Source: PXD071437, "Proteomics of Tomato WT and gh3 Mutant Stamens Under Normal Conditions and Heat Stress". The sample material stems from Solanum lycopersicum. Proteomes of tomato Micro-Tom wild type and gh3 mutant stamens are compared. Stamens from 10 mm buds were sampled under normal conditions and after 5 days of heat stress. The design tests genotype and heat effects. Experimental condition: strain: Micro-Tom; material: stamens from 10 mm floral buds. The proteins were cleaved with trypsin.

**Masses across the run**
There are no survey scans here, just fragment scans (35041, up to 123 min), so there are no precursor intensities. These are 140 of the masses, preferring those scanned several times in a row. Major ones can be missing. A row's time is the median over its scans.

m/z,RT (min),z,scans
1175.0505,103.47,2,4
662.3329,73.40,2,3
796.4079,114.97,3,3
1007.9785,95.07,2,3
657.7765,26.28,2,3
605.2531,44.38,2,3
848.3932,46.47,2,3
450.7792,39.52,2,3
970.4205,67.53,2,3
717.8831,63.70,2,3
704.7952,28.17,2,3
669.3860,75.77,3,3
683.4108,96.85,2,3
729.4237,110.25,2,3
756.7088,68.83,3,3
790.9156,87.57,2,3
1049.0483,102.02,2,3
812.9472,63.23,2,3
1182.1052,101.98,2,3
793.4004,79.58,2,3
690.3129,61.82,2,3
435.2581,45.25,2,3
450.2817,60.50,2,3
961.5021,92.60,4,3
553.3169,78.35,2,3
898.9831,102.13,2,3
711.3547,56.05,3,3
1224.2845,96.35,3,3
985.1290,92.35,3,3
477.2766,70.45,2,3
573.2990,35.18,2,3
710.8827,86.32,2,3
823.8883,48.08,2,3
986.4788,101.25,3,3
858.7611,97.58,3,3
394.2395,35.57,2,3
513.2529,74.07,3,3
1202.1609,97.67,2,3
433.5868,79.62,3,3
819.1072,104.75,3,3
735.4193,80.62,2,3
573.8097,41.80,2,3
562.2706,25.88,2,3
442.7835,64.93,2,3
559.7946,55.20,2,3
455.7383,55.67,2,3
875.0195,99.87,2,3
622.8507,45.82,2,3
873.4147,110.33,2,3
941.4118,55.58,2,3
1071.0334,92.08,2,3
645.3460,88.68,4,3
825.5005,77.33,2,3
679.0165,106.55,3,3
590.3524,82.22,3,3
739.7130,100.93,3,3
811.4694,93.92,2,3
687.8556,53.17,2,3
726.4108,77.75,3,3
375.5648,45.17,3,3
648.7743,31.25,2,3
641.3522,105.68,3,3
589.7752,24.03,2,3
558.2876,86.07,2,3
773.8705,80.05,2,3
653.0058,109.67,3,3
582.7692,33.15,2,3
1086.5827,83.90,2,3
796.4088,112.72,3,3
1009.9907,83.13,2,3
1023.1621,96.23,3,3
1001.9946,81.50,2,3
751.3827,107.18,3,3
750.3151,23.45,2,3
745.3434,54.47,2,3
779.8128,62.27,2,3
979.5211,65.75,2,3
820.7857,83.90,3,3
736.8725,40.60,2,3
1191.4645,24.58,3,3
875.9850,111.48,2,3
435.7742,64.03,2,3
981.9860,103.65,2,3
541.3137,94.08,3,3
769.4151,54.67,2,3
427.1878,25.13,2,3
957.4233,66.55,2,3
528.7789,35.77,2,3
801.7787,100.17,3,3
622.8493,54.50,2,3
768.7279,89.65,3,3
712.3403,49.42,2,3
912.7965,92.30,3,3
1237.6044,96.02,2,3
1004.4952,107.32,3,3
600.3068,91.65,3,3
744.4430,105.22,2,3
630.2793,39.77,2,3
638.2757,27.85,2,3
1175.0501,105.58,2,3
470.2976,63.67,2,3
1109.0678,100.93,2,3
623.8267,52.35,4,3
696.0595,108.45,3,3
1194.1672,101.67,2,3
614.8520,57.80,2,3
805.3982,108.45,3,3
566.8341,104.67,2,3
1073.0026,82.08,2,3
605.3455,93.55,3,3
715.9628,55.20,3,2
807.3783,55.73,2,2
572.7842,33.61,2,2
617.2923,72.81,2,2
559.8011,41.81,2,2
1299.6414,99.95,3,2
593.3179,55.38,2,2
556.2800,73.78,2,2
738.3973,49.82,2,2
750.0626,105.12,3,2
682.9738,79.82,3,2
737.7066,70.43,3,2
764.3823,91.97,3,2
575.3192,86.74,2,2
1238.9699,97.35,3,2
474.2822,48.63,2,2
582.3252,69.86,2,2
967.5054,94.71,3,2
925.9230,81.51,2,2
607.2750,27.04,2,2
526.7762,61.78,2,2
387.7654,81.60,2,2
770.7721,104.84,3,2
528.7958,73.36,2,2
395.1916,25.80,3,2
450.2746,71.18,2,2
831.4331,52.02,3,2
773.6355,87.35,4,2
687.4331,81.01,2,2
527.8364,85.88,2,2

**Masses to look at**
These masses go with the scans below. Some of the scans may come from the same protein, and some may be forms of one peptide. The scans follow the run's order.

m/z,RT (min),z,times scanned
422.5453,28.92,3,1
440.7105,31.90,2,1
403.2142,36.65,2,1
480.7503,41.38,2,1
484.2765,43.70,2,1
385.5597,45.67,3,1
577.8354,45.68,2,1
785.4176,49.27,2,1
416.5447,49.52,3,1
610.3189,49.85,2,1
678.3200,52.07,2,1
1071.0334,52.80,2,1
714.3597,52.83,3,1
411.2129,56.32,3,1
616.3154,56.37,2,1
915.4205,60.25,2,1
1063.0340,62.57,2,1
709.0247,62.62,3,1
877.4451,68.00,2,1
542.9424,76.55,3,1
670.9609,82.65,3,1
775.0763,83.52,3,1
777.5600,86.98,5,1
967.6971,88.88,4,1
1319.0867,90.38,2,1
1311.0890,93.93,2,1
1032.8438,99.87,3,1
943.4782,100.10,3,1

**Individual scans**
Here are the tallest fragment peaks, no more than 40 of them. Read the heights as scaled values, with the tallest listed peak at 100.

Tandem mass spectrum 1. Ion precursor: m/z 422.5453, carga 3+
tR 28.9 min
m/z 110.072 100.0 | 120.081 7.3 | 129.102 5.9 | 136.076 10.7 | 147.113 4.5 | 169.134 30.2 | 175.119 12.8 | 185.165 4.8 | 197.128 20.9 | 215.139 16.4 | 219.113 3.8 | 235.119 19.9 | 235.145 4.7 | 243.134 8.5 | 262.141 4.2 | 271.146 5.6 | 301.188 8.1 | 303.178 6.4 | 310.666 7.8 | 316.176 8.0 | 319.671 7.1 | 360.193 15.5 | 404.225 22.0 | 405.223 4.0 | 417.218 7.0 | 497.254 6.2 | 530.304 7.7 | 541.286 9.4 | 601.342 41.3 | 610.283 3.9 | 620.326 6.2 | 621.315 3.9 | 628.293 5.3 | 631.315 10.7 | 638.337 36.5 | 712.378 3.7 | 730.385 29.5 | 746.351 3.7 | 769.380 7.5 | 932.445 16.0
Peaks accounted for:
mz,ion
110.072,immonium H
638.337,y6
169.134,int(PV-28)
404.225,y4
197.128,int(PV)
235.119,b2
932.445,y8
360.193,int(PVY)
175.119,y1
136.076,immonium Y
541.286,y5
316.176,b3-18
310.666,y6-18^2
769.380,y7
319.671,y6^2
303.178,y3
620.326,y6-18
497.254,b4
271.146,y5^2
628.293,b5
262.141,y5-18^2
621.315,y6-17
610.283,b5-18
Best hit: HPVYMPHTAGR
Confidence in the match: 0.99

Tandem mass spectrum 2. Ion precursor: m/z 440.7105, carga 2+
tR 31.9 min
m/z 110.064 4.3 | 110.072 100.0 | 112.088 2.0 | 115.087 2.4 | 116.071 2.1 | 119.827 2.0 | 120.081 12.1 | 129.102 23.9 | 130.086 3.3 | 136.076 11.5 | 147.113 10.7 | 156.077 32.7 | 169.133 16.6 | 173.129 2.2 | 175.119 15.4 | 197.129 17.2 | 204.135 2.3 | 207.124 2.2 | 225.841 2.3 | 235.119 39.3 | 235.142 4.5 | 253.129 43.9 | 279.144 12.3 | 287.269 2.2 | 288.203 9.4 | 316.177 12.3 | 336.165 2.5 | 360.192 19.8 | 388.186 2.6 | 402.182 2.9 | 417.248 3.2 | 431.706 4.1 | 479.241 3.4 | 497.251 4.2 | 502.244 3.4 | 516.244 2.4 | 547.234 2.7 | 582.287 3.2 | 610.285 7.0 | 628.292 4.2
Against scan 1, this peptide measures about 385.21 Da lighter. Shared peaks include that scan's b2, b4 and b5. Shifted by that mass: that scan's y5 to 156.077 (y1 here), y6 to 253.129 (y2 here), y8 to 547.234 (y4 here).
Peaks accounted for:
mz,ion
110.072,immonium H
253.129,y2
235.119,b2
156.077,y1
360.192,int(PVY)
197.129,int(PV)
169.133,int(PV-28)
316.177,b3-18
136.076,immonium Y
610.285,b5-18
628.292,b5
497.251,b4
431.706,prec-18^2
479.241,b4-18
547.234,y4
207.124,a2
Best hit: HPVYMPH
Confidence in the match: 0.95

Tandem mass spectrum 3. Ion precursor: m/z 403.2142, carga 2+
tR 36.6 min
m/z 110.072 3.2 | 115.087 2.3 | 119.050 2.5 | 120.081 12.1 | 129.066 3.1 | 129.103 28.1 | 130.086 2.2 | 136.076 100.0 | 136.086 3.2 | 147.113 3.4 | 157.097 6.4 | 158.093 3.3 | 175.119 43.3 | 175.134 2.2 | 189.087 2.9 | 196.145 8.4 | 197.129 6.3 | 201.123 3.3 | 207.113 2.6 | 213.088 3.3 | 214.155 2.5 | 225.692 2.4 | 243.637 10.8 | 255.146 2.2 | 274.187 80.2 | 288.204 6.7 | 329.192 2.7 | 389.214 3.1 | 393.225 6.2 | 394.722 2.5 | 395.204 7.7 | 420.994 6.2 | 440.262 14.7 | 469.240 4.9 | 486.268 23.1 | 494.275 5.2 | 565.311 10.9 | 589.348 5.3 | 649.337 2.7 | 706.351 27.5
Peaks accounted for:
mz,ion
136.076,immonium Y
274.187,y2
175.119,y1
129.103,a2
706.351,y6
486.268,y4
243.637,y4^2
157.097,b2
469.240,y4-17
158.093,y1-17
213.088,int(PD)
389.214,y3
Best hit: VGYPDVR
Confidence in the match: 0.99

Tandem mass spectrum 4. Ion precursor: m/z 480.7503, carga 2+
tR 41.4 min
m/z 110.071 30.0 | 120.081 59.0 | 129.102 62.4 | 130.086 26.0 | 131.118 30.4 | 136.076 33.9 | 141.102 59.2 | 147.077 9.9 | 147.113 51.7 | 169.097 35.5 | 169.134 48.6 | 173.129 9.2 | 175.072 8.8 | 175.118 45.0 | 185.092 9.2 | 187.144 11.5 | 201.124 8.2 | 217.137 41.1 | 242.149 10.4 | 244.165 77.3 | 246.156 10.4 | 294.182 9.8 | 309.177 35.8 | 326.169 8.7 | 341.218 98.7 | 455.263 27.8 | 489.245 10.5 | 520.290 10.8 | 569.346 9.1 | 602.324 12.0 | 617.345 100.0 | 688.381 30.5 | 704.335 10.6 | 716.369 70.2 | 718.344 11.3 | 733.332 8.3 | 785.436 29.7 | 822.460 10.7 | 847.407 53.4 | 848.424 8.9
Peaks accounted for:
mz,ion
716.369,y6
847.407,y7
175.118,y1
217.137,a2
602.324,y5
489.245,y4
246.156,y2
Best hit: IMNLNEAR
Confidence in the match: 0.95

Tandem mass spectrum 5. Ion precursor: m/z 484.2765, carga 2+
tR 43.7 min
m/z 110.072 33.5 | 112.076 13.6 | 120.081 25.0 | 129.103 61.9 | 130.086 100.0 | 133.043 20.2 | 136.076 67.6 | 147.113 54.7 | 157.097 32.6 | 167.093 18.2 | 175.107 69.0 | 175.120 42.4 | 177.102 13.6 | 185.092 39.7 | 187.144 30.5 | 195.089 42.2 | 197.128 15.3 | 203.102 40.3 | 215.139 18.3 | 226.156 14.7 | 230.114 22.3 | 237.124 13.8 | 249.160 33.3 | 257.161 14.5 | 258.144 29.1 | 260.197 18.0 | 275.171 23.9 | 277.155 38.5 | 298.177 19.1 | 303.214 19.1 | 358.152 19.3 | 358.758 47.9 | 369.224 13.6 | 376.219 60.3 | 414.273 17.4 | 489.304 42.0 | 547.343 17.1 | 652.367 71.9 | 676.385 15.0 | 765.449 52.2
Peaks accounted for:
mz,ion
130.086,y1-17
652.367,y5
175.107,a2
136.076,immonium Y
129.103,y1-18
376.219,y3
147.113,y1
765.449,y6
489.304,y4
203.102,b2
185.092,b2-18
277.155,int(LY)
249.160,int(LY-28)
187.144,int(TL-28)
258.144,y2-17
275.171,y2
230.114,int(TQ)
298.177,b3-18
215.139,int(TL)
197.128,int(TL-18)
257.161,y2-18
Best hit: TTLYLTQK
Confidence in the match: 0.99

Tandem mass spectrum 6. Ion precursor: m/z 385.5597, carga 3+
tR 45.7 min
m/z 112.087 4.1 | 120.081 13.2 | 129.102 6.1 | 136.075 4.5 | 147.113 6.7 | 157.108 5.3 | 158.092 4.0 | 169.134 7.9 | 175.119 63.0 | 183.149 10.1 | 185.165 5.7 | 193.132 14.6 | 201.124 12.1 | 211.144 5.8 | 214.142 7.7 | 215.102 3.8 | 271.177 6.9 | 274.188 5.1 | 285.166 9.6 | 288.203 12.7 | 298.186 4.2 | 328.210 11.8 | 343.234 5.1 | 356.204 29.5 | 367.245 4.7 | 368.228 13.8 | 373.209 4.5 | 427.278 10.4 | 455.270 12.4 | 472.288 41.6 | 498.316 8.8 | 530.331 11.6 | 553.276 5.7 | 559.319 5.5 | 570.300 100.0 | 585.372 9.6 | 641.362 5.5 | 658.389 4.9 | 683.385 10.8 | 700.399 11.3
Peaks accounted for:
mz,ion
570.300,b5
175.119,y1
472.288,y4
356.204,b3
193.132,y3^2
368.228,y3-17
288.203,y2
455.270,b4
201.124,int(IS)
328.210,a3
700.399,y6
683.385,b6
427.278,a4
183.149,int(PL-28)
585.372,y5
285.166,b2
271.177,y2-17
211.144,int(PL)
553.276,b5-17
157.108,y1-18
367.245,y3-18
112.087,immonium R-17
158.092,y1-17
215.102,int(VD)
Best hit: RQAVDISPLR
Confidence in the match: 0.99

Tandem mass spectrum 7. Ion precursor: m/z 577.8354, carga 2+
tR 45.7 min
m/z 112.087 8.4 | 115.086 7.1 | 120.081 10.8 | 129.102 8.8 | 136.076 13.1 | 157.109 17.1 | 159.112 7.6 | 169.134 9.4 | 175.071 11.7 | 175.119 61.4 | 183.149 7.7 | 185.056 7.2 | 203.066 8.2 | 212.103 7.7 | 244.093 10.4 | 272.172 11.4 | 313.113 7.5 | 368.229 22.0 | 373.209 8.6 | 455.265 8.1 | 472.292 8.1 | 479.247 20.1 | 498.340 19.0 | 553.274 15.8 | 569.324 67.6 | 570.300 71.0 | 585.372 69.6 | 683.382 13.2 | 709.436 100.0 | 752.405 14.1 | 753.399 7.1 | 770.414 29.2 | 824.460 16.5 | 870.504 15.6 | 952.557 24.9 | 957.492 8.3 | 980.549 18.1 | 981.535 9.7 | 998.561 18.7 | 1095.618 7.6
Same neutral mass as scan 6, at another charge and at about the same time. The peaks in common include scan 6's b5, b6, y1, y4 and y5.
Peaks accounted for:
mz,ion
570.300,b5
585.372,y5
569.324,prec-17^2
175.119,y1
770.414,b7
952.557,a9
368.229,y3-17
998.561,y9
980.549,b9
157.109,y1-18
553.274,b5-17
870.504,y8
752.405,b7-18
683.382,b6
981.535,y9-17
112.087,immonium R-17
472.292,y4
Best hit: RQAVDISPLR
Confidence in the match: 0.99

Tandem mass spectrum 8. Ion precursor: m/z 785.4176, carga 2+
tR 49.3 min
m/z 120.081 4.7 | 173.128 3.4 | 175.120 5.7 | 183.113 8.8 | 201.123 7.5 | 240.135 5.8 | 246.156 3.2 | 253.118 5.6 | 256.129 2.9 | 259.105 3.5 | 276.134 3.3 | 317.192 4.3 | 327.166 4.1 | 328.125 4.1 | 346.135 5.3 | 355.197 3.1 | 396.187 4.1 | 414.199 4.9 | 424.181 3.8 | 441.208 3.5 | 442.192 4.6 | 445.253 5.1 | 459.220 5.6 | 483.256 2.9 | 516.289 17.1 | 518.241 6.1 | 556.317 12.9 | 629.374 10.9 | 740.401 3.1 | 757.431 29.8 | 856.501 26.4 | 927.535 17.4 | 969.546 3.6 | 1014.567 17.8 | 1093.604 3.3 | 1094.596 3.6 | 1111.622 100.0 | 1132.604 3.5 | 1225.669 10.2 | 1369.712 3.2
Peaks accounted for:
mz,ion
1111.622,y11
757.431,y7
856.501,y8
1014.567,y10
927.535,y9
516.289,y5
556.317,y11^2
629.374,y6
1225.669,y12
183.113,b2-18
201.123,b2
240.135,b3-18
175.120,y1
459.220,b5
346.135,int(SGSN)
445.253,y4
442.192,b5-17
317.192,y3
327.166,b4-18
1094.596,y11-17
259.105,int(GSN)
441.208,b5-18
173.128,a2
1093.604,y11-18
1369.712,y14
246.156,y2
355.197,int(PSAV)
740.401,y7-17
256.129,int(PSA)
483.256,int(PSAVQ)
Best hit: LSGSNPSAVQIAQAAR
Confidence in the match: 0.99

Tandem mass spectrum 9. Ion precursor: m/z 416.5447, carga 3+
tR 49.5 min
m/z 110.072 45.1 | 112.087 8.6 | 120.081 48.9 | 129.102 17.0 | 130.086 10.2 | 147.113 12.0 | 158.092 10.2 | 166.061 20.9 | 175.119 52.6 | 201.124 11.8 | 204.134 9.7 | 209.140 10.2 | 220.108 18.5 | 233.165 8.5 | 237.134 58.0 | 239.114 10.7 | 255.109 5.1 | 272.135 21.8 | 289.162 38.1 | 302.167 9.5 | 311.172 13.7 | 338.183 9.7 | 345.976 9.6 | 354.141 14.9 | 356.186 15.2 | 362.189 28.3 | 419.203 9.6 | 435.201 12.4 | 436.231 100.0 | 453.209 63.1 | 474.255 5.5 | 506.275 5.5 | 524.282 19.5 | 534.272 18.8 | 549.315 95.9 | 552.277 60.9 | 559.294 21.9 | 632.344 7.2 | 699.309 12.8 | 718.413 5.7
Peaks accounted for:
mz,ion
436.231,y3
549.315,y4
453.209,b4
552.277,b5
237.134,b2
175.119,y1
120.081,immonium F
110.072,immonium H
289.162,y2
272.135,y2-17
524.282,a5
534.272,b5-18
354.141,int(HTD)
699.309,b6
435.201,b4-18
239.114,int(HT)
209.140,a2
158.092,y1-17
338.183,b3
419.203,y3-17
112.087,immonium R-17
Best hit: VHTDVM[+15.9949]LFNR
Confidence in the match: 0.99

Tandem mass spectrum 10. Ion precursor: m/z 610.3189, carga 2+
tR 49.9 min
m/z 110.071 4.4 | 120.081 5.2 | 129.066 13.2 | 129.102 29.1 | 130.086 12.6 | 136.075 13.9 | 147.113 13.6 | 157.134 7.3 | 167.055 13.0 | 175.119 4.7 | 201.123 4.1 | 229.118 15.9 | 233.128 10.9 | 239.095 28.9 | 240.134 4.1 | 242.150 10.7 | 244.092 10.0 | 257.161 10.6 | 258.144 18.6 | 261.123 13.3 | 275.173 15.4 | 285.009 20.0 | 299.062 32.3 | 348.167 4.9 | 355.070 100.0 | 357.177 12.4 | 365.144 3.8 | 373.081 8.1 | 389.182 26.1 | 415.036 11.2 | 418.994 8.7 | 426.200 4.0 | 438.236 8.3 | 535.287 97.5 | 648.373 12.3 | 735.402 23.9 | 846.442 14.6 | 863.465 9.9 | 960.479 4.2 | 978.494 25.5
Peaks accounted for:
mz,ion
535.287,y4
129.102,y1-18
389.182,int(PYQ)
978.494,y8
735.402,y6
258.144,y2-17
229.118,int(LD)
275.173,y2
846.442,y7-17
136.075,immonium Y
147.113,y1
261.123,int(PY)
129.066,b2
130.086,y1-17
357.177,b4
648.373,y5
233.128,int(PY-28)
242.150,b3
257.161,y2-18
244.092,int(DQ)
863.465,y7
438.236,y3
960.479,y8-18
201.123,int(SL)
Best hit: GALDQSLPYQK
Confidence in the match: 0.99

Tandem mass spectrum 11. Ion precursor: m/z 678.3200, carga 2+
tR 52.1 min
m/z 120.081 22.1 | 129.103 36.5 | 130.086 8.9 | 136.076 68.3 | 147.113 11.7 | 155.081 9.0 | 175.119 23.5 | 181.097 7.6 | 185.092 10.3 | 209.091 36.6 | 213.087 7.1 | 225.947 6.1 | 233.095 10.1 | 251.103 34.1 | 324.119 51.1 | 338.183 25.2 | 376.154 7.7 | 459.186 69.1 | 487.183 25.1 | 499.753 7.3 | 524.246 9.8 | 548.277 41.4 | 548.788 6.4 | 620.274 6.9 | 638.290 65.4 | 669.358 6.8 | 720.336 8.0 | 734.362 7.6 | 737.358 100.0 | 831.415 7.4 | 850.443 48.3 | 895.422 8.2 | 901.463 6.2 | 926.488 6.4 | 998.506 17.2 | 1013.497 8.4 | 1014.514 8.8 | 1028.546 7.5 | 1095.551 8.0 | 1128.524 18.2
Peaks accounted for:
mz,ion
737.358,y6
136.076,immonium Y
638.290,y5
324.119,b3-18
850.443,y7
209.091,b2-18
338.183,y2
487.183,b4-18
175.119,y1
1128.524,y9
185.092,int(PD-28)
524.246,y4
1013.497,y8
720.336,y6-17
213.087,int(PD)
620.274,y5-18
Best hit: EPDYLVNGEYR isolated at M+1
Confidence in the match: 0.99

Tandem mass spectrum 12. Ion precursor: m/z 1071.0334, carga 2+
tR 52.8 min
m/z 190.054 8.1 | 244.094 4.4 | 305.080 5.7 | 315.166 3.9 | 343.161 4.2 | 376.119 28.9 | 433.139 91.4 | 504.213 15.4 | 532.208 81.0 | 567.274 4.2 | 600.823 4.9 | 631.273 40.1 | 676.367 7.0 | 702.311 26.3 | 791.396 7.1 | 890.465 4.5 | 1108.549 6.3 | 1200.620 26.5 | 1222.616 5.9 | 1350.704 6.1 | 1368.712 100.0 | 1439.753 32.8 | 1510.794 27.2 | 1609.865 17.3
Peaks accounted for:
mz,ion
1368.712,y14
433.139,b4
532.208,b5
631.273,b6
1439.753,y15
376.119,b3
1510.794,y16
1200.620,y12
702.311,b7
1609.865,y17
504.213,a5
190.054,b1
791.396,y7
676.367,y6
1350.704,y14-18
305.080,b2
600.823,y12^2
890.465,y8
244.094,int(EN)
567.274,b6-64
343.161,int(DAGV)
Best hit: [+42.0106]-M[+15.9949]DAGVVAAPAPAAAVDASKENK
Confidence in the match: 0.99

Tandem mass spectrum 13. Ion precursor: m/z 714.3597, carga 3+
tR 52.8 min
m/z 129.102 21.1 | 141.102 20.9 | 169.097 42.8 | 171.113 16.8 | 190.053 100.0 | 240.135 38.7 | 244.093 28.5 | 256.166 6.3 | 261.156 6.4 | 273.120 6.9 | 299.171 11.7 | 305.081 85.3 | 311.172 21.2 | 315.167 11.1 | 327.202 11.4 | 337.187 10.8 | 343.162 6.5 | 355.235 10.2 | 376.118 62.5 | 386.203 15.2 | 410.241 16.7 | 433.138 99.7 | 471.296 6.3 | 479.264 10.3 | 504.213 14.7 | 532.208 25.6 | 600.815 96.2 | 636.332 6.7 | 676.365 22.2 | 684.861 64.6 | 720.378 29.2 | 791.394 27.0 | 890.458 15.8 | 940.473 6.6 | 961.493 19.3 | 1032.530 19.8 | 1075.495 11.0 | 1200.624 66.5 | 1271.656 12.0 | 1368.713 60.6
The same neutral mass as scan 12, at another charge and at about the same time. The peaks in common include scan 12's b4, b5, y6, y7, y8, y12, y12^2 and y14.
Peaks accounted for:
mz,ion
190.053,b1
433.138,b4
600.815,y12^2
305.081,b2
1200.624,y12
684.861,y14^2
376.118,b3
1368.713,y14
169.097,int(AP)
240.135,int(AAP)
720.378,y15^2
244.093,int(EN)
791.394,y7
532.208,b5
676.365,y6
311.172,int(AAPA)
129.102,y1-18
141.102,int(AP-28)
1032.530,y10
961.493,y9
171.113,int(VA)
410.241,int(PAAAV)
890.458,y8
504.213,a5
1271.656,y13
327.202,int(AGVV)
337.187,int(APAP)
479.264,int(PAPAAA)
636.332,y13^2
343.162,int(DAGV)
261.156,y2
256.166,int(GVV)
Best hit: [+42.0106]-M[+15.9949]DAGVVAAPAPAAAVDASKENK
Confidence in the match: 0.99

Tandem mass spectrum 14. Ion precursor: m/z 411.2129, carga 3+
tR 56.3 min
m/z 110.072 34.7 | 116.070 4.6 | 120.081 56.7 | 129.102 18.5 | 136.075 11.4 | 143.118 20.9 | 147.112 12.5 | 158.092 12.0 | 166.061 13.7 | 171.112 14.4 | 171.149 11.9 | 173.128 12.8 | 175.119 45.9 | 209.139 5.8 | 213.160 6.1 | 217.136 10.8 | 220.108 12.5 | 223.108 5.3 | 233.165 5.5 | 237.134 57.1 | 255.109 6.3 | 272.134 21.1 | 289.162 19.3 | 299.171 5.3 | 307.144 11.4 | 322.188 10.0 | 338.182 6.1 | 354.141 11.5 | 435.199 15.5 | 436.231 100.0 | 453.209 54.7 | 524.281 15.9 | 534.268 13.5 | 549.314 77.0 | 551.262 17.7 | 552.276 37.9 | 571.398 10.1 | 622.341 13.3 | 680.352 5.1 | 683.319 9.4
Relative to scan 9, this peptide measures about 16.00 Da lighter. Shared peaks include that scan's b2, b3, b4, b5, y1, y2, y3 and y4. Shifted by that mass: scan 9's b6 to 683.319.
Peaks accounted for:
mz,ion
436.231,y3
549.314,y4
237.134,b2
120.081,immonium F
453.209,b4
175.119,y1
552.276,b5
110.072,immonium H
272.134,y2-17
289.162,y2
524.281,a5
435.199,b4-18
534.268,b5-18
158.092,y1-17
354.141,int(HTD)
683.319,b6
338.182,b3
209.139,a2
680.352,y5
Best hit: VHTDVMLFNR
Confidence in the match: 0.99

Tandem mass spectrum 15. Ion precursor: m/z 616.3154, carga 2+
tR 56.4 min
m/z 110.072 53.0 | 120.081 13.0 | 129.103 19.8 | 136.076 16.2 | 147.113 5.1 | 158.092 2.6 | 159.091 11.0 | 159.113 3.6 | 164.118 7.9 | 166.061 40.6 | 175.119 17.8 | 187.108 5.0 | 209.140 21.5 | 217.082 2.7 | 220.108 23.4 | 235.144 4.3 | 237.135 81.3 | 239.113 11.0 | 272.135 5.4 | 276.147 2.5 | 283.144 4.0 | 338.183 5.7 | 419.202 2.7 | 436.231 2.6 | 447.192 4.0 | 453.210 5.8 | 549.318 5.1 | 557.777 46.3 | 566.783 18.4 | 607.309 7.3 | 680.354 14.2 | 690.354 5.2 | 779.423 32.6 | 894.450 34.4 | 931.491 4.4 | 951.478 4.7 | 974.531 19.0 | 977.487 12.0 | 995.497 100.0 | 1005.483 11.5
Same neutral mass as scan 14, at another charge and at about the same time. The peaks in common include that scan's b2, b3, b4, y1, y3, y4 and y5.
Peaks accounted for:
mz,ion
995.497,y8
237.135,b2
110.072,immonium H
557.777,y9-18^2
894.450,y7
779.423,y6
209.140,a2
566.783,y9^2
175.119,y1
680.354,y5
120.081,immonium F
977.487,y8-18
239.113,int(HT)
607.309,prec-18^2
453.210,b4
338.183,b3
272.135,y2-17
549.318,y4
447.192,int(TDVM)
419.202,y3-17
217.082,int(TD)
436.231,y3
158.092,y1-17
Best hit: VHTDVMLFNR
Confidence in the match: 0.99

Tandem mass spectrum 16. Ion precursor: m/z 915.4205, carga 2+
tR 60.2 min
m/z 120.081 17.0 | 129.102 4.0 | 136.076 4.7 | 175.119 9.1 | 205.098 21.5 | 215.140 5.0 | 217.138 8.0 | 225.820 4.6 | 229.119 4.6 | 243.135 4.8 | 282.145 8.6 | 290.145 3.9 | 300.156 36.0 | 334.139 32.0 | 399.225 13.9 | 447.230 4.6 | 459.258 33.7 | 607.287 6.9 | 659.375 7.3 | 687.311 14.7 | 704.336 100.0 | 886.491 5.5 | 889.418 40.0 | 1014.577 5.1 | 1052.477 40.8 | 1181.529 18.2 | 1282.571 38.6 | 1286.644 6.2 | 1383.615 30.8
Peaks accounted for:
mz,ion
704.336,y6
1052.477,y9
889.418,y8
1282.571,y11
300.156,int(GEL)
334.139,b3
1383.615,y12
205.098,b2
1181.529,y10
120.081,immonium F
687.311,y6-17
175.119,y1
282.145,int(GEL-18)
607.287,y5
215.140,int(LT)
243.135,int(EL)
136.076,immonium Y
447.230,b4
290.145,y2
Best hit: FGELTTEYGQPPGYDR
Confidence in the match: 0.99

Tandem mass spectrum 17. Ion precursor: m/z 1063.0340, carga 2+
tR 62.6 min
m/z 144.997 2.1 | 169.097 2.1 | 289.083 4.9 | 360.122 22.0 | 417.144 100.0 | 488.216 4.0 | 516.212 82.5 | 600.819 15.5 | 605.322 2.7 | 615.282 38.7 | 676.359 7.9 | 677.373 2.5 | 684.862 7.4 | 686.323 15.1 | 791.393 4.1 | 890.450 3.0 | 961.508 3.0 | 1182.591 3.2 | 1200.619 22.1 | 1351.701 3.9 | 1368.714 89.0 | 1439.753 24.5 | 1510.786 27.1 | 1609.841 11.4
Compared with scan 12, the neutral mass is about 16.00 Da lighter. The peaks in common include that scan's y7, y8, y12, y12^2, y14, y15, y16 and y17. Shifted by that mass: that scan's b2 to 289.083, b3 to 360.122, b4 to 417.144, b5 to 516.212, b6 to 615.282.
Peaks accounted for:
mz,ion
417.144,b4
1368.714,y14
516.212,b5
615.282,b6
1510.786,y16
1439.753,y15
1200.619,y12
360.122,b3
600.819,y12^2
686.323,b7
1609.841,y17
676.359,y6
684.862,y14^2
289.083,b2
791.393,y7
488.216,a5
1351.701,y14-17
1182.591,y12-18
890.450,y8
961.508,y9
605.322,y5
169.097,int(AP)
Best hit: [+42.0106]-MDAGVVAAPAPAAAVDASKENK
Confidence in the match: 0.99

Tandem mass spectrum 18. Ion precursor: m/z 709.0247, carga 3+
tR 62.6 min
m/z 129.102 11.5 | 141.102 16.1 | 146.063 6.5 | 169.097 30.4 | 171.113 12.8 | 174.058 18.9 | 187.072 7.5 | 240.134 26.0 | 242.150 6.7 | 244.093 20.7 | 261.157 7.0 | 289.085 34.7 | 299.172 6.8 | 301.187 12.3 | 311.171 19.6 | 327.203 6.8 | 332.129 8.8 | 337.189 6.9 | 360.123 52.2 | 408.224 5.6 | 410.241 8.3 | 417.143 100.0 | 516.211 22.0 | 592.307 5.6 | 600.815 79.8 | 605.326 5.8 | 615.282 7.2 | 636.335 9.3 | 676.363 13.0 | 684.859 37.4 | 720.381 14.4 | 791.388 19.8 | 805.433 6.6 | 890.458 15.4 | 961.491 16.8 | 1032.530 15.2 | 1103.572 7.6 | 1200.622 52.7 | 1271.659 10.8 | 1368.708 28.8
The same neutral mass as scan 17, at another charge and at about the same time. Shared peaks include that scan's y6, y7, y8, y9, y12, y12^2, y14 and y14^2.
Peaks accounted for:
mz,ion
417.143,b4
600.815,y12^2
1200.622,y12
360.123,b3
684.859,y14^2
289.085,b2
169.097,int(AP)
1368.708,y14
240.134,int(AAP)
516.211,b5
244.093,int(EN)
791.388,y7
311.171,int(AAPA)
174.058,b1
961.491,y9
141.102,int(AP-28)
890.458,y8
1032.530,y10
720.381,y15^2
676.363,y6
171.113,int(VA)
129.102,y1-18
1271.659,y13
636.335,y13^2
332.129,a3
410.241,int(PAAAV)
1103.572,y11
187.072,int(DA)
615.282,b6
261.157,y2
337.189,int(APAP)
327.203,int(AGVV)
242.150,int(VAA)
805.433,y17^2
146.063,a1
605.326,y5
408.224,int(PAPAA)
592.307,y12-17^2
Best hit: [+42.0106]-MDAGVVAAPAPAAAVDASKENK
Confidence in the match: 0.99

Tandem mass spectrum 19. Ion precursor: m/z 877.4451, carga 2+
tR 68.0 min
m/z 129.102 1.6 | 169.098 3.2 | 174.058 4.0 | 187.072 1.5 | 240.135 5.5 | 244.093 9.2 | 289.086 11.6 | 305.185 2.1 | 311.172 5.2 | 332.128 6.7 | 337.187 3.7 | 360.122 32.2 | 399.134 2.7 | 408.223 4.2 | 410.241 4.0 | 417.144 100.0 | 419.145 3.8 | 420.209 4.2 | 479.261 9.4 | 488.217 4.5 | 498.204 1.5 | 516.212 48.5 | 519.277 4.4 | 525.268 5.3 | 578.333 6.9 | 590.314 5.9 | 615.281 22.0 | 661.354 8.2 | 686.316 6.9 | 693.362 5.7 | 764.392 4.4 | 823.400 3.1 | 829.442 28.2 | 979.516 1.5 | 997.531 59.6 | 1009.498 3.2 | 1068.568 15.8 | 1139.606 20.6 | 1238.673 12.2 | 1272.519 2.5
Compared with scan 18, the neutral mass is about 371.18 Da lighter. Recurring here: that scan's b1, b2, b3, b4, b5 and b6. Moved by the same mass: scan 18's y6 to 305.185 (y3 here), y7 to 420.209 (y4 here), y8 to 519.277 (y5 here), y9 to 590.314 (y6 here), y10 to 661.354 (y7 here).
Peaks accounted for:
mz,ion
417.144,b4
997.531,y11
516.212,b5
360.122,b3
829.442,y9
615.281,b6
1139.606,y13
1068.568,y12
1238.673,y14
289.086,b2
479.261,int(PAPAAA)
244.093,int(DAG)
661.354,y7
686.316,b7
332.128,a3
590.314,y6
240.135,int(AAP)
525.268,int(PAAAVD)
311.172,int(AAPA)
488.217,a5
519.277,y5
408.223,int(PAPAA)
420.209,y4
174.058,b1
410.241,int(PAAAV)
337.187,int(APAP)
169.098,int(AP)
399.134,b4-18
305.185,y3
129.102,y1-18
979.516,y11-18
187.072,int(DA)
498.204,b5-18
Best hit: [+42.0106]-MDAGVVAAPAPAAAVDASK
Confidence in the match: 0.99

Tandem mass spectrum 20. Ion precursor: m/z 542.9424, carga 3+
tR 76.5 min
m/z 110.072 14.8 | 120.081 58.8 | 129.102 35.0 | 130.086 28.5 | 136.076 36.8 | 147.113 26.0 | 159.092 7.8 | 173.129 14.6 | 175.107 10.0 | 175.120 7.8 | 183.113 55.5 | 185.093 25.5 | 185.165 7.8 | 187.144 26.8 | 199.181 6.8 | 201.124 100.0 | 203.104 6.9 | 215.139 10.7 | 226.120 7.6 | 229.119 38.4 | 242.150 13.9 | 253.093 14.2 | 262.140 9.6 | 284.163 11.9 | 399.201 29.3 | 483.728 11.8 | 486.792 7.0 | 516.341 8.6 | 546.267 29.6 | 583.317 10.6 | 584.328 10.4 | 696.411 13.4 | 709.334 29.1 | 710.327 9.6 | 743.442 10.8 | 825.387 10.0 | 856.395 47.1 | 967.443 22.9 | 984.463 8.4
Peaks accounted for:
mz,ion
201.124,a2
120.081,immonium F
856.395,y6
229.119,b2
136.076,immonium Y
129.102,y1-18
546.267,y4
399.201,y3
709.334,y5
130.086,y1-17
187.144,int(TL-28)
147.113,y1
185.093,int(TT-18)
967.443,y7-17
110.072,immonium H
253.093,int(HD)
242.150,int(LQ)
483.728,y7-18^2
215.139,int(TL)
175.107,int(TT-28)
262.140,y2
984.463,y7
203.104,int(TT)
Best hit: EVVTTLQFYFHDK
Confidence in the match: 0.99

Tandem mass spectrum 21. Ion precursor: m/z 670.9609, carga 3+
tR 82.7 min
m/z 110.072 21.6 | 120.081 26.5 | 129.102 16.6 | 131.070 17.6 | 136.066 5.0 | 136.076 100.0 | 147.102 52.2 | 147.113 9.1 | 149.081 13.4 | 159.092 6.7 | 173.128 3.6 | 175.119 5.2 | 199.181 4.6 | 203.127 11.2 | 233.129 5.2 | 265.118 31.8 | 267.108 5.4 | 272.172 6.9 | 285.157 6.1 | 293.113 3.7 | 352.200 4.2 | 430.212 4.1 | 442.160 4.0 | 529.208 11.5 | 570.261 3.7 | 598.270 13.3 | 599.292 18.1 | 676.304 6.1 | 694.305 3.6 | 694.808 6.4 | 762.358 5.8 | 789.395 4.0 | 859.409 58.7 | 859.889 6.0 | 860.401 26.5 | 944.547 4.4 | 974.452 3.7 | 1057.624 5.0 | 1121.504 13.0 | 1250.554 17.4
Peaks accounted for:
mz,ion
136.076,immonium Y
859.409,y6
265.118,a2
120.081,immonium F
110.072,immonium H
599.292,y4
1250.554,y9
1121.504,y8
529.208,int(HEFD)
859.889,y13^2
762.358,y5
267.108,int(HE)
175.119,y1
430.212,y6^2
293.113,b2
694.305,y10^2
Best hit: YESMIHEFDPYFNYR
Confidence in the match: 0.99

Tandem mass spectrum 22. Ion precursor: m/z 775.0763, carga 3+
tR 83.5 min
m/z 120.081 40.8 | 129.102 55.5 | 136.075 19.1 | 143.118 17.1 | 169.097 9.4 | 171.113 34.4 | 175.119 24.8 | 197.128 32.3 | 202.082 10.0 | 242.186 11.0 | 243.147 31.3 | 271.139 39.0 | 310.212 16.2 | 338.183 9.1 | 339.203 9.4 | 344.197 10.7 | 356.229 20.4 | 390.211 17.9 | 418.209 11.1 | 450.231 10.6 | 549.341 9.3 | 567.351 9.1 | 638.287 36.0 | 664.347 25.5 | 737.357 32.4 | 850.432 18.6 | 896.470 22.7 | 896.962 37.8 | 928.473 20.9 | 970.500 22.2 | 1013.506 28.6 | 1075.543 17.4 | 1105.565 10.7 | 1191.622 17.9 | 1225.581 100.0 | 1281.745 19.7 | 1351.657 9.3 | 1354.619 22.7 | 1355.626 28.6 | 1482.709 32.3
Peaks accounted for:
mz,ion
1225.581,y10
120.081,immonium F
271.139,int(VNG)
638.287,y5
171.113,b2
737.357,y6
197.128,int(PV)
1482.709,y12
1013.506,y8
1355.626,y11 M+1
175.119,y1
896.470,y15^2
1354.619,y11
136.075,immonium Y
850.432,y7
143.118,a2
310.212,int(PVI)
242.186,int(IK)
344.197,int(VFP)
338.183,y2
567.351,int(PVIKE)
Best hit: IGGGVFPVIKEPDYLVNGEYR isolated at M+1
Confidence in the match: 0.99

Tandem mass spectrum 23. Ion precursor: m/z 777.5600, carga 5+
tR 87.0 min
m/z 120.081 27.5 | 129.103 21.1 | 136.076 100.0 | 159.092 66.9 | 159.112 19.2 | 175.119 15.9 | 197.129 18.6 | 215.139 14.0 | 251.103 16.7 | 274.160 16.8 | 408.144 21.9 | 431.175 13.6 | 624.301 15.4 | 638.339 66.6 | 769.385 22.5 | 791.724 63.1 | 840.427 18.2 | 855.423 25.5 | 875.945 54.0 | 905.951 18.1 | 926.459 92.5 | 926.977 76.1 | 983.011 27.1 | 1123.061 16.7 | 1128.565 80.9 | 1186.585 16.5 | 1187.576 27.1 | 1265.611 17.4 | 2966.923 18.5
Relative to scan 1, the neutral mass is about 2618.15 Da heavier. The peaks in common include scan 1's y1, y6 and y7.
Peaks accounted for:
mz,ion
136.076,immonium Y
926.459,y17^2
1128.565,y10
159.092,immonium W
638.339,y6
875.945,y16^2
983.011,y18^2
769.385,y7
197.129,int(PV)
840.427,y15^2
1265.611,y11
251.103,int(SY)
1186.585,y21^2
175.119,y1
215.139,int(IT)
431.175,int(SVED)
Best hit: WSYDGVEINDM[+15.9949]SVEDYITATANKHPVYMPHTAGR
Confidence in the match: 0.90

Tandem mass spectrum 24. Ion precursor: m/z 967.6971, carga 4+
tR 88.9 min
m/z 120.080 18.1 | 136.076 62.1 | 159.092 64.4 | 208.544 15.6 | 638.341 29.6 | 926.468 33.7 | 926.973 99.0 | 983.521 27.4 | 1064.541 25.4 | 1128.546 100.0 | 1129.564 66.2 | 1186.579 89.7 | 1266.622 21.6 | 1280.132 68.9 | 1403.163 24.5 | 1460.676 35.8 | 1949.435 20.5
Compared with scan 23, the neutral mass is about 16.00 Da lighter. Recurring here: scan 23's y6, y10, y17^2 and y21^2.
Peaks accounted for:
mz,ion
1128.546,y10
1186.579,y21^2
159.092,immonium W
136.076,immonium Y
926.468,y17^2
638.341,y6
1064.541,y19^2
Best hit: WSYDGVEINDMSVEDYITATANKHPVYMPHTAGR
Confidence in the match: 0.60
Other contenders: another sequence or form (0.40)

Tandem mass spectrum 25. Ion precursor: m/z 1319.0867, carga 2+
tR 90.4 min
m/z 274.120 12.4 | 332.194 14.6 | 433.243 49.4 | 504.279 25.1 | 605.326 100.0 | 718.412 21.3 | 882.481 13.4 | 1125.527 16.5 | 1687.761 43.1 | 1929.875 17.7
Peaks accounted for:
mz,ion
605.326,y6
433.243,y4
1687.761,y15
504.279,y5
718.412,y7
1929.875,y17
332.194,y3
274.120,b2
Best hit: WSYDGVEINDM[+15.9949]SVEDYITATANK
Confidence in the match: 0.90

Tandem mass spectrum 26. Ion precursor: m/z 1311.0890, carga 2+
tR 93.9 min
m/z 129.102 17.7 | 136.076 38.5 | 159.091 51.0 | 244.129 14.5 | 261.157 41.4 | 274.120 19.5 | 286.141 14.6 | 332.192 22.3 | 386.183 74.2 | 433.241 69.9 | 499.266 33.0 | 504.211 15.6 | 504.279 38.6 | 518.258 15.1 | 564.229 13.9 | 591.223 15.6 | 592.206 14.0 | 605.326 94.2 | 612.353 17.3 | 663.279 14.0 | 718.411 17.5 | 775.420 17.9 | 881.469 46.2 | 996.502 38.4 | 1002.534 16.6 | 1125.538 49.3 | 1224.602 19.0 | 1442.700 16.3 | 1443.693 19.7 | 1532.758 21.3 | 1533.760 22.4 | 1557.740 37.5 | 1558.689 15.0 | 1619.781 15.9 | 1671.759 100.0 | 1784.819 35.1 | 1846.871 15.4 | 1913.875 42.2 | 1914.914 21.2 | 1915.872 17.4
Against scan 25, this peptide measures about 16.00 Da lighter. Shared peaks include that scan's b2, y3, y4, y5, y6 and y7. Moved by the same mass: scan 25's y15 to 1671.759, y17 to 1913.875.
Peaks accounted for:
mz,ion
1671.759,y15
605.326,y6
433.241,y4
159.091,immonium W
1125.538,y10
881.469,y8
1913.875,y17
261.157,y2
504.279,y5
136.076,immonium Y
996.502,y9
1557.740,y14
1784.819,y16
332.192,y3
1443.693,y13 M+1
274.120,b2
1224.602,y11
129.102,y1-18
718.411,y7
1442.700,y13
591.223,b5-18
286.141,int(GVE)
244.129,y2-17
Best hit: WSYDGVEINDMSVEDYITATANK
Confidence in the match: 0.99
Likely co-fragmented peptide: FTHILYNLSPAELYEQAIQNEK, charge 2, m/z 1311.17; its peaks: b3 386.183, b4 499.266, y4 518.258, b5 612.353, b6 775.420, y13 1532.758

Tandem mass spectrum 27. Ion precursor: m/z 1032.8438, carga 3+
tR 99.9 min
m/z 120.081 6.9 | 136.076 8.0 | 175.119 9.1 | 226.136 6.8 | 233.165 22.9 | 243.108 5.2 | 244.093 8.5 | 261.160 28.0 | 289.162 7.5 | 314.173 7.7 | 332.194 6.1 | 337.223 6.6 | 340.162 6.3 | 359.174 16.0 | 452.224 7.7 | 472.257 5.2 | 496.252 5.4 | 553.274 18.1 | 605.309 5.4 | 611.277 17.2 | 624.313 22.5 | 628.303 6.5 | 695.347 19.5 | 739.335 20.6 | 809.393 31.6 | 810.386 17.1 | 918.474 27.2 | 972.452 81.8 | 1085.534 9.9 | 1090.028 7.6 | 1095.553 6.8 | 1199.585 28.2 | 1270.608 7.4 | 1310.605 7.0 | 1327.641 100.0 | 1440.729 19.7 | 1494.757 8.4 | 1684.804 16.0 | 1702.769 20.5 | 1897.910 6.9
Peaks accounted for:
mz,ion
1327.641,y12
972.452,y8
809.393,y7
1199.585,y10
261.160,b2
918.474,b8
233.165,a2
624.313,y5
1440.729,y13
695.347,y6
553.274,y4
1085.534,y9
175.119,y1
244.093,int(DQ)
136.076,immonium Y
452.224,y3
314.173,int(IAE)
1090.028,y21^2
289.162,y2
1270.608,y11
1310.605,y12-17
120.081,immonium F
340.162,int(PNAG)
496.252,int(PNAGGV)
243.108,int(NAG)
Best hit: LFIAETGWPNAGGVDQIGANIYNAATYNR
Confidence in the match: 0.99

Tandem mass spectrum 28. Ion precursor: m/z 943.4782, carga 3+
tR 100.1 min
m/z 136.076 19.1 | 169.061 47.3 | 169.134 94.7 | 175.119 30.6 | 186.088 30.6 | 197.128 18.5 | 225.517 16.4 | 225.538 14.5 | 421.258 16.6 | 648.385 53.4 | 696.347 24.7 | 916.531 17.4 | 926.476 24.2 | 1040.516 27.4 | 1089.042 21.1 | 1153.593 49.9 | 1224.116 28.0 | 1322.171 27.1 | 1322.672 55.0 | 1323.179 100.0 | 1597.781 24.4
Peaks accounted for:
mz,ion
1323.179,y24^2 M+2
169.134,int(PV-28)
1322.672,y24^2 M+1
648.385,y5
1153.593,y9
169.061,b2-17
175.119,y1
186.088,b2
1224.116,y22^2
1040.516,y8
1322.171,y24^2
1597.781,y13
926.476,y7
136.076,immonium Y
197.128,int(PV)
421.258,y3
Best hit: GQPVGTIAAIDHASEEVLNYDQVFVR
Confidence in the match: 0.90

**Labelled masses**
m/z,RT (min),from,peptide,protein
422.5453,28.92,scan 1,HPVYMPHTAGR,Small ribosomal subunit protein uS7 domain-containing protein (K4D2A4)
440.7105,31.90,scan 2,HPVYMPH,Small ribosomal subunit protein uS7 domain-containing protein (K4D2A4)
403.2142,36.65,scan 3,VGYPDVR,"glucan endo-1,3-beta-D-glucosidase (A0A3Q7I1G8)"
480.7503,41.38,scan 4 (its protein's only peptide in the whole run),IMNLNEAR,FACT complex subunit SSRP1 (A0A3Q7FAW3) (rests on one peptide)
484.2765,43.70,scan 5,TTLYLTQK,dolichyl-diphosphooligosaccharide--protein glycotransferase (A0A3Q7FQI8)
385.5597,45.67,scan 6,RQAVDISPLR,Small ribosomal subunit protein uS7 domain-containing protein (K4D2A4)
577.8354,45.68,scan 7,RQAVDISPLR,Small ribosomal subunit protein uS7 domain-containing protein (K4D2A4)
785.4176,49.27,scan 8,LSGSNPSAVQIAQAAR,Dirigent protein (A0A3Q7EVU4)
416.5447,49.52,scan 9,VHTDVM[+15.9949]LFNR,Small ribosomal subunit protein uS7 domain-containing protein (K4D2A4)
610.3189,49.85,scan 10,GALDQSLPYQK,dolichyl-diphosphooligosaccharide--protein glycotransferase (A0A3Q7FQI8)
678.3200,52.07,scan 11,EPDYLVNGEYR isolated at M+1,dolichyl-diphosphooligosaccharide--protein glycotransferase (A0A3Q7FQI8)
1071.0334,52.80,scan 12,[+42.0106]-M[+15.9949]DAGVVAAPAPAAAVDASKENK,Small ribosomal subunit protein uS7 domain-containing protein (K4D2A4)
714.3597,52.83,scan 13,[+42.0106]-M[+15.9949]DAGVVAAPAPAAAVDASKENK,Small ribosomal subunit protein uS7 domain-containing protein (K4D2A4)
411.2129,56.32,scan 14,VHTDVMLFNR,Small ribosomal subunit protein uS7 domain-containing protein (K4D2A4)
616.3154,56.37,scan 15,VHTDVMLFNR,Small ribosomal subunit protein uS7 domain-containing protein (K4D2A4)
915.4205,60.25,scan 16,FGELTTEYGQPPGYDR,dolichyl-diphosphooligosaccharide--protein glycotransferase (A0A3Q7FQI8)
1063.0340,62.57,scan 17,[+42.0106]-MDAGVVAAPAPAAAVDASKENK,Small ribosomal subunit protein uS7 domain-containing protein (K4D2A4)
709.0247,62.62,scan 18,[+42.0106]-MDAGVVAAPAPAAAVDASKENK,Small ribosomal subunit protein uS7 domain-containing protein (K4D2A4)
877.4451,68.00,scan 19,[+42.0106]-MDAGVVAAPAPAAAVDASK,Small ribosomal subunit protein uS7 domain-containing protein (K4D2A4)
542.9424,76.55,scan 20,EVVTTLQFYFHDK,Dirigent protein (A0A3Q7EVU4)
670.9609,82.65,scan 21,YESMIHEFDPYFNYR,dolichyl-diphosphooligosaccharide--protein glycotransferase (A0A3Q7FQI8)
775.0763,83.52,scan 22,IGGGVFPVIKEPDYLVNGEYR isolated at M+1,dolichyl-diphosphooligosaccharide--protein glycotransferase (A0A3Q7FQI8)
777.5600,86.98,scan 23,WSYDGVEINDM[+15.9949]SVEDYITATANKHPVYMPHTAGR,Small ribosomal subunit protein uS7 domain-containing protein (K4D2A4)
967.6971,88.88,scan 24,WSYDGVEINDMSVEDYITATANKHPVYMPHTAGR (uncertain),"Small ribosomal subunit protein uS7 domain-containing protein (K4D2A4), if the peptide is right"
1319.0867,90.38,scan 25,WSYDGVEINDM[+15.9949]SVEDYITATANK,Small ribosomal subunit protein uS7 domain-containing protein (K4D2A4)
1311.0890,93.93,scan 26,WSYDGVEINDMSVEDYITATANK,Small ribosomal subunit protein uS7 domain-containing protein (K4D2A4)
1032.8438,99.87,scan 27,LFIAETGWPNAGGVDQIGANIYNAATYNR,"glucan endo-1,3-beta-D-glucosidase (A0A3Q7I1G8)"
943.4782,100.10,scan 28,GQPVGTIAAIDHASEEVLNYDQVFVR,Alkaline/neutral invertase (A0A3Q7GYQ6)

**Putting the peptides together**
- Scans 1, 2, 6, 7, 9, 12, 13, 14, 15, 17, 18, 19, 23, 25 and 26: 8 peptides of Small ribosomal subunit protein uS7 domain-containing protein (LOC101248251, K4D2A4). These scans cover residues 1-66 and 147-156 of its 215 residues. Scan 24 may belong here too.
- Scans 3 and 27: 2 peptides of glucan endo-1,3-beta-D-glucosidase (LOC101263456, A0A3Q7I1G8). These scans cover residues 255-290 of its 464 residues.
- Scans 5, 10, 11, 16, 21 and 22: 6 peptides of dolichyl-diphosphooligosaccharide--protein glycotransferase (LOC101259924, A0A3Q7FQI8). These scans cover residues 54-76, 471-481, 629-649 and 671-686 of its 725 residues.
- Scans 8 and 20: 2 peptides of Dirigent protein (LOC101257513, A0A3Q7EVU4). These scans cover residues 35-63 of its 183 residues.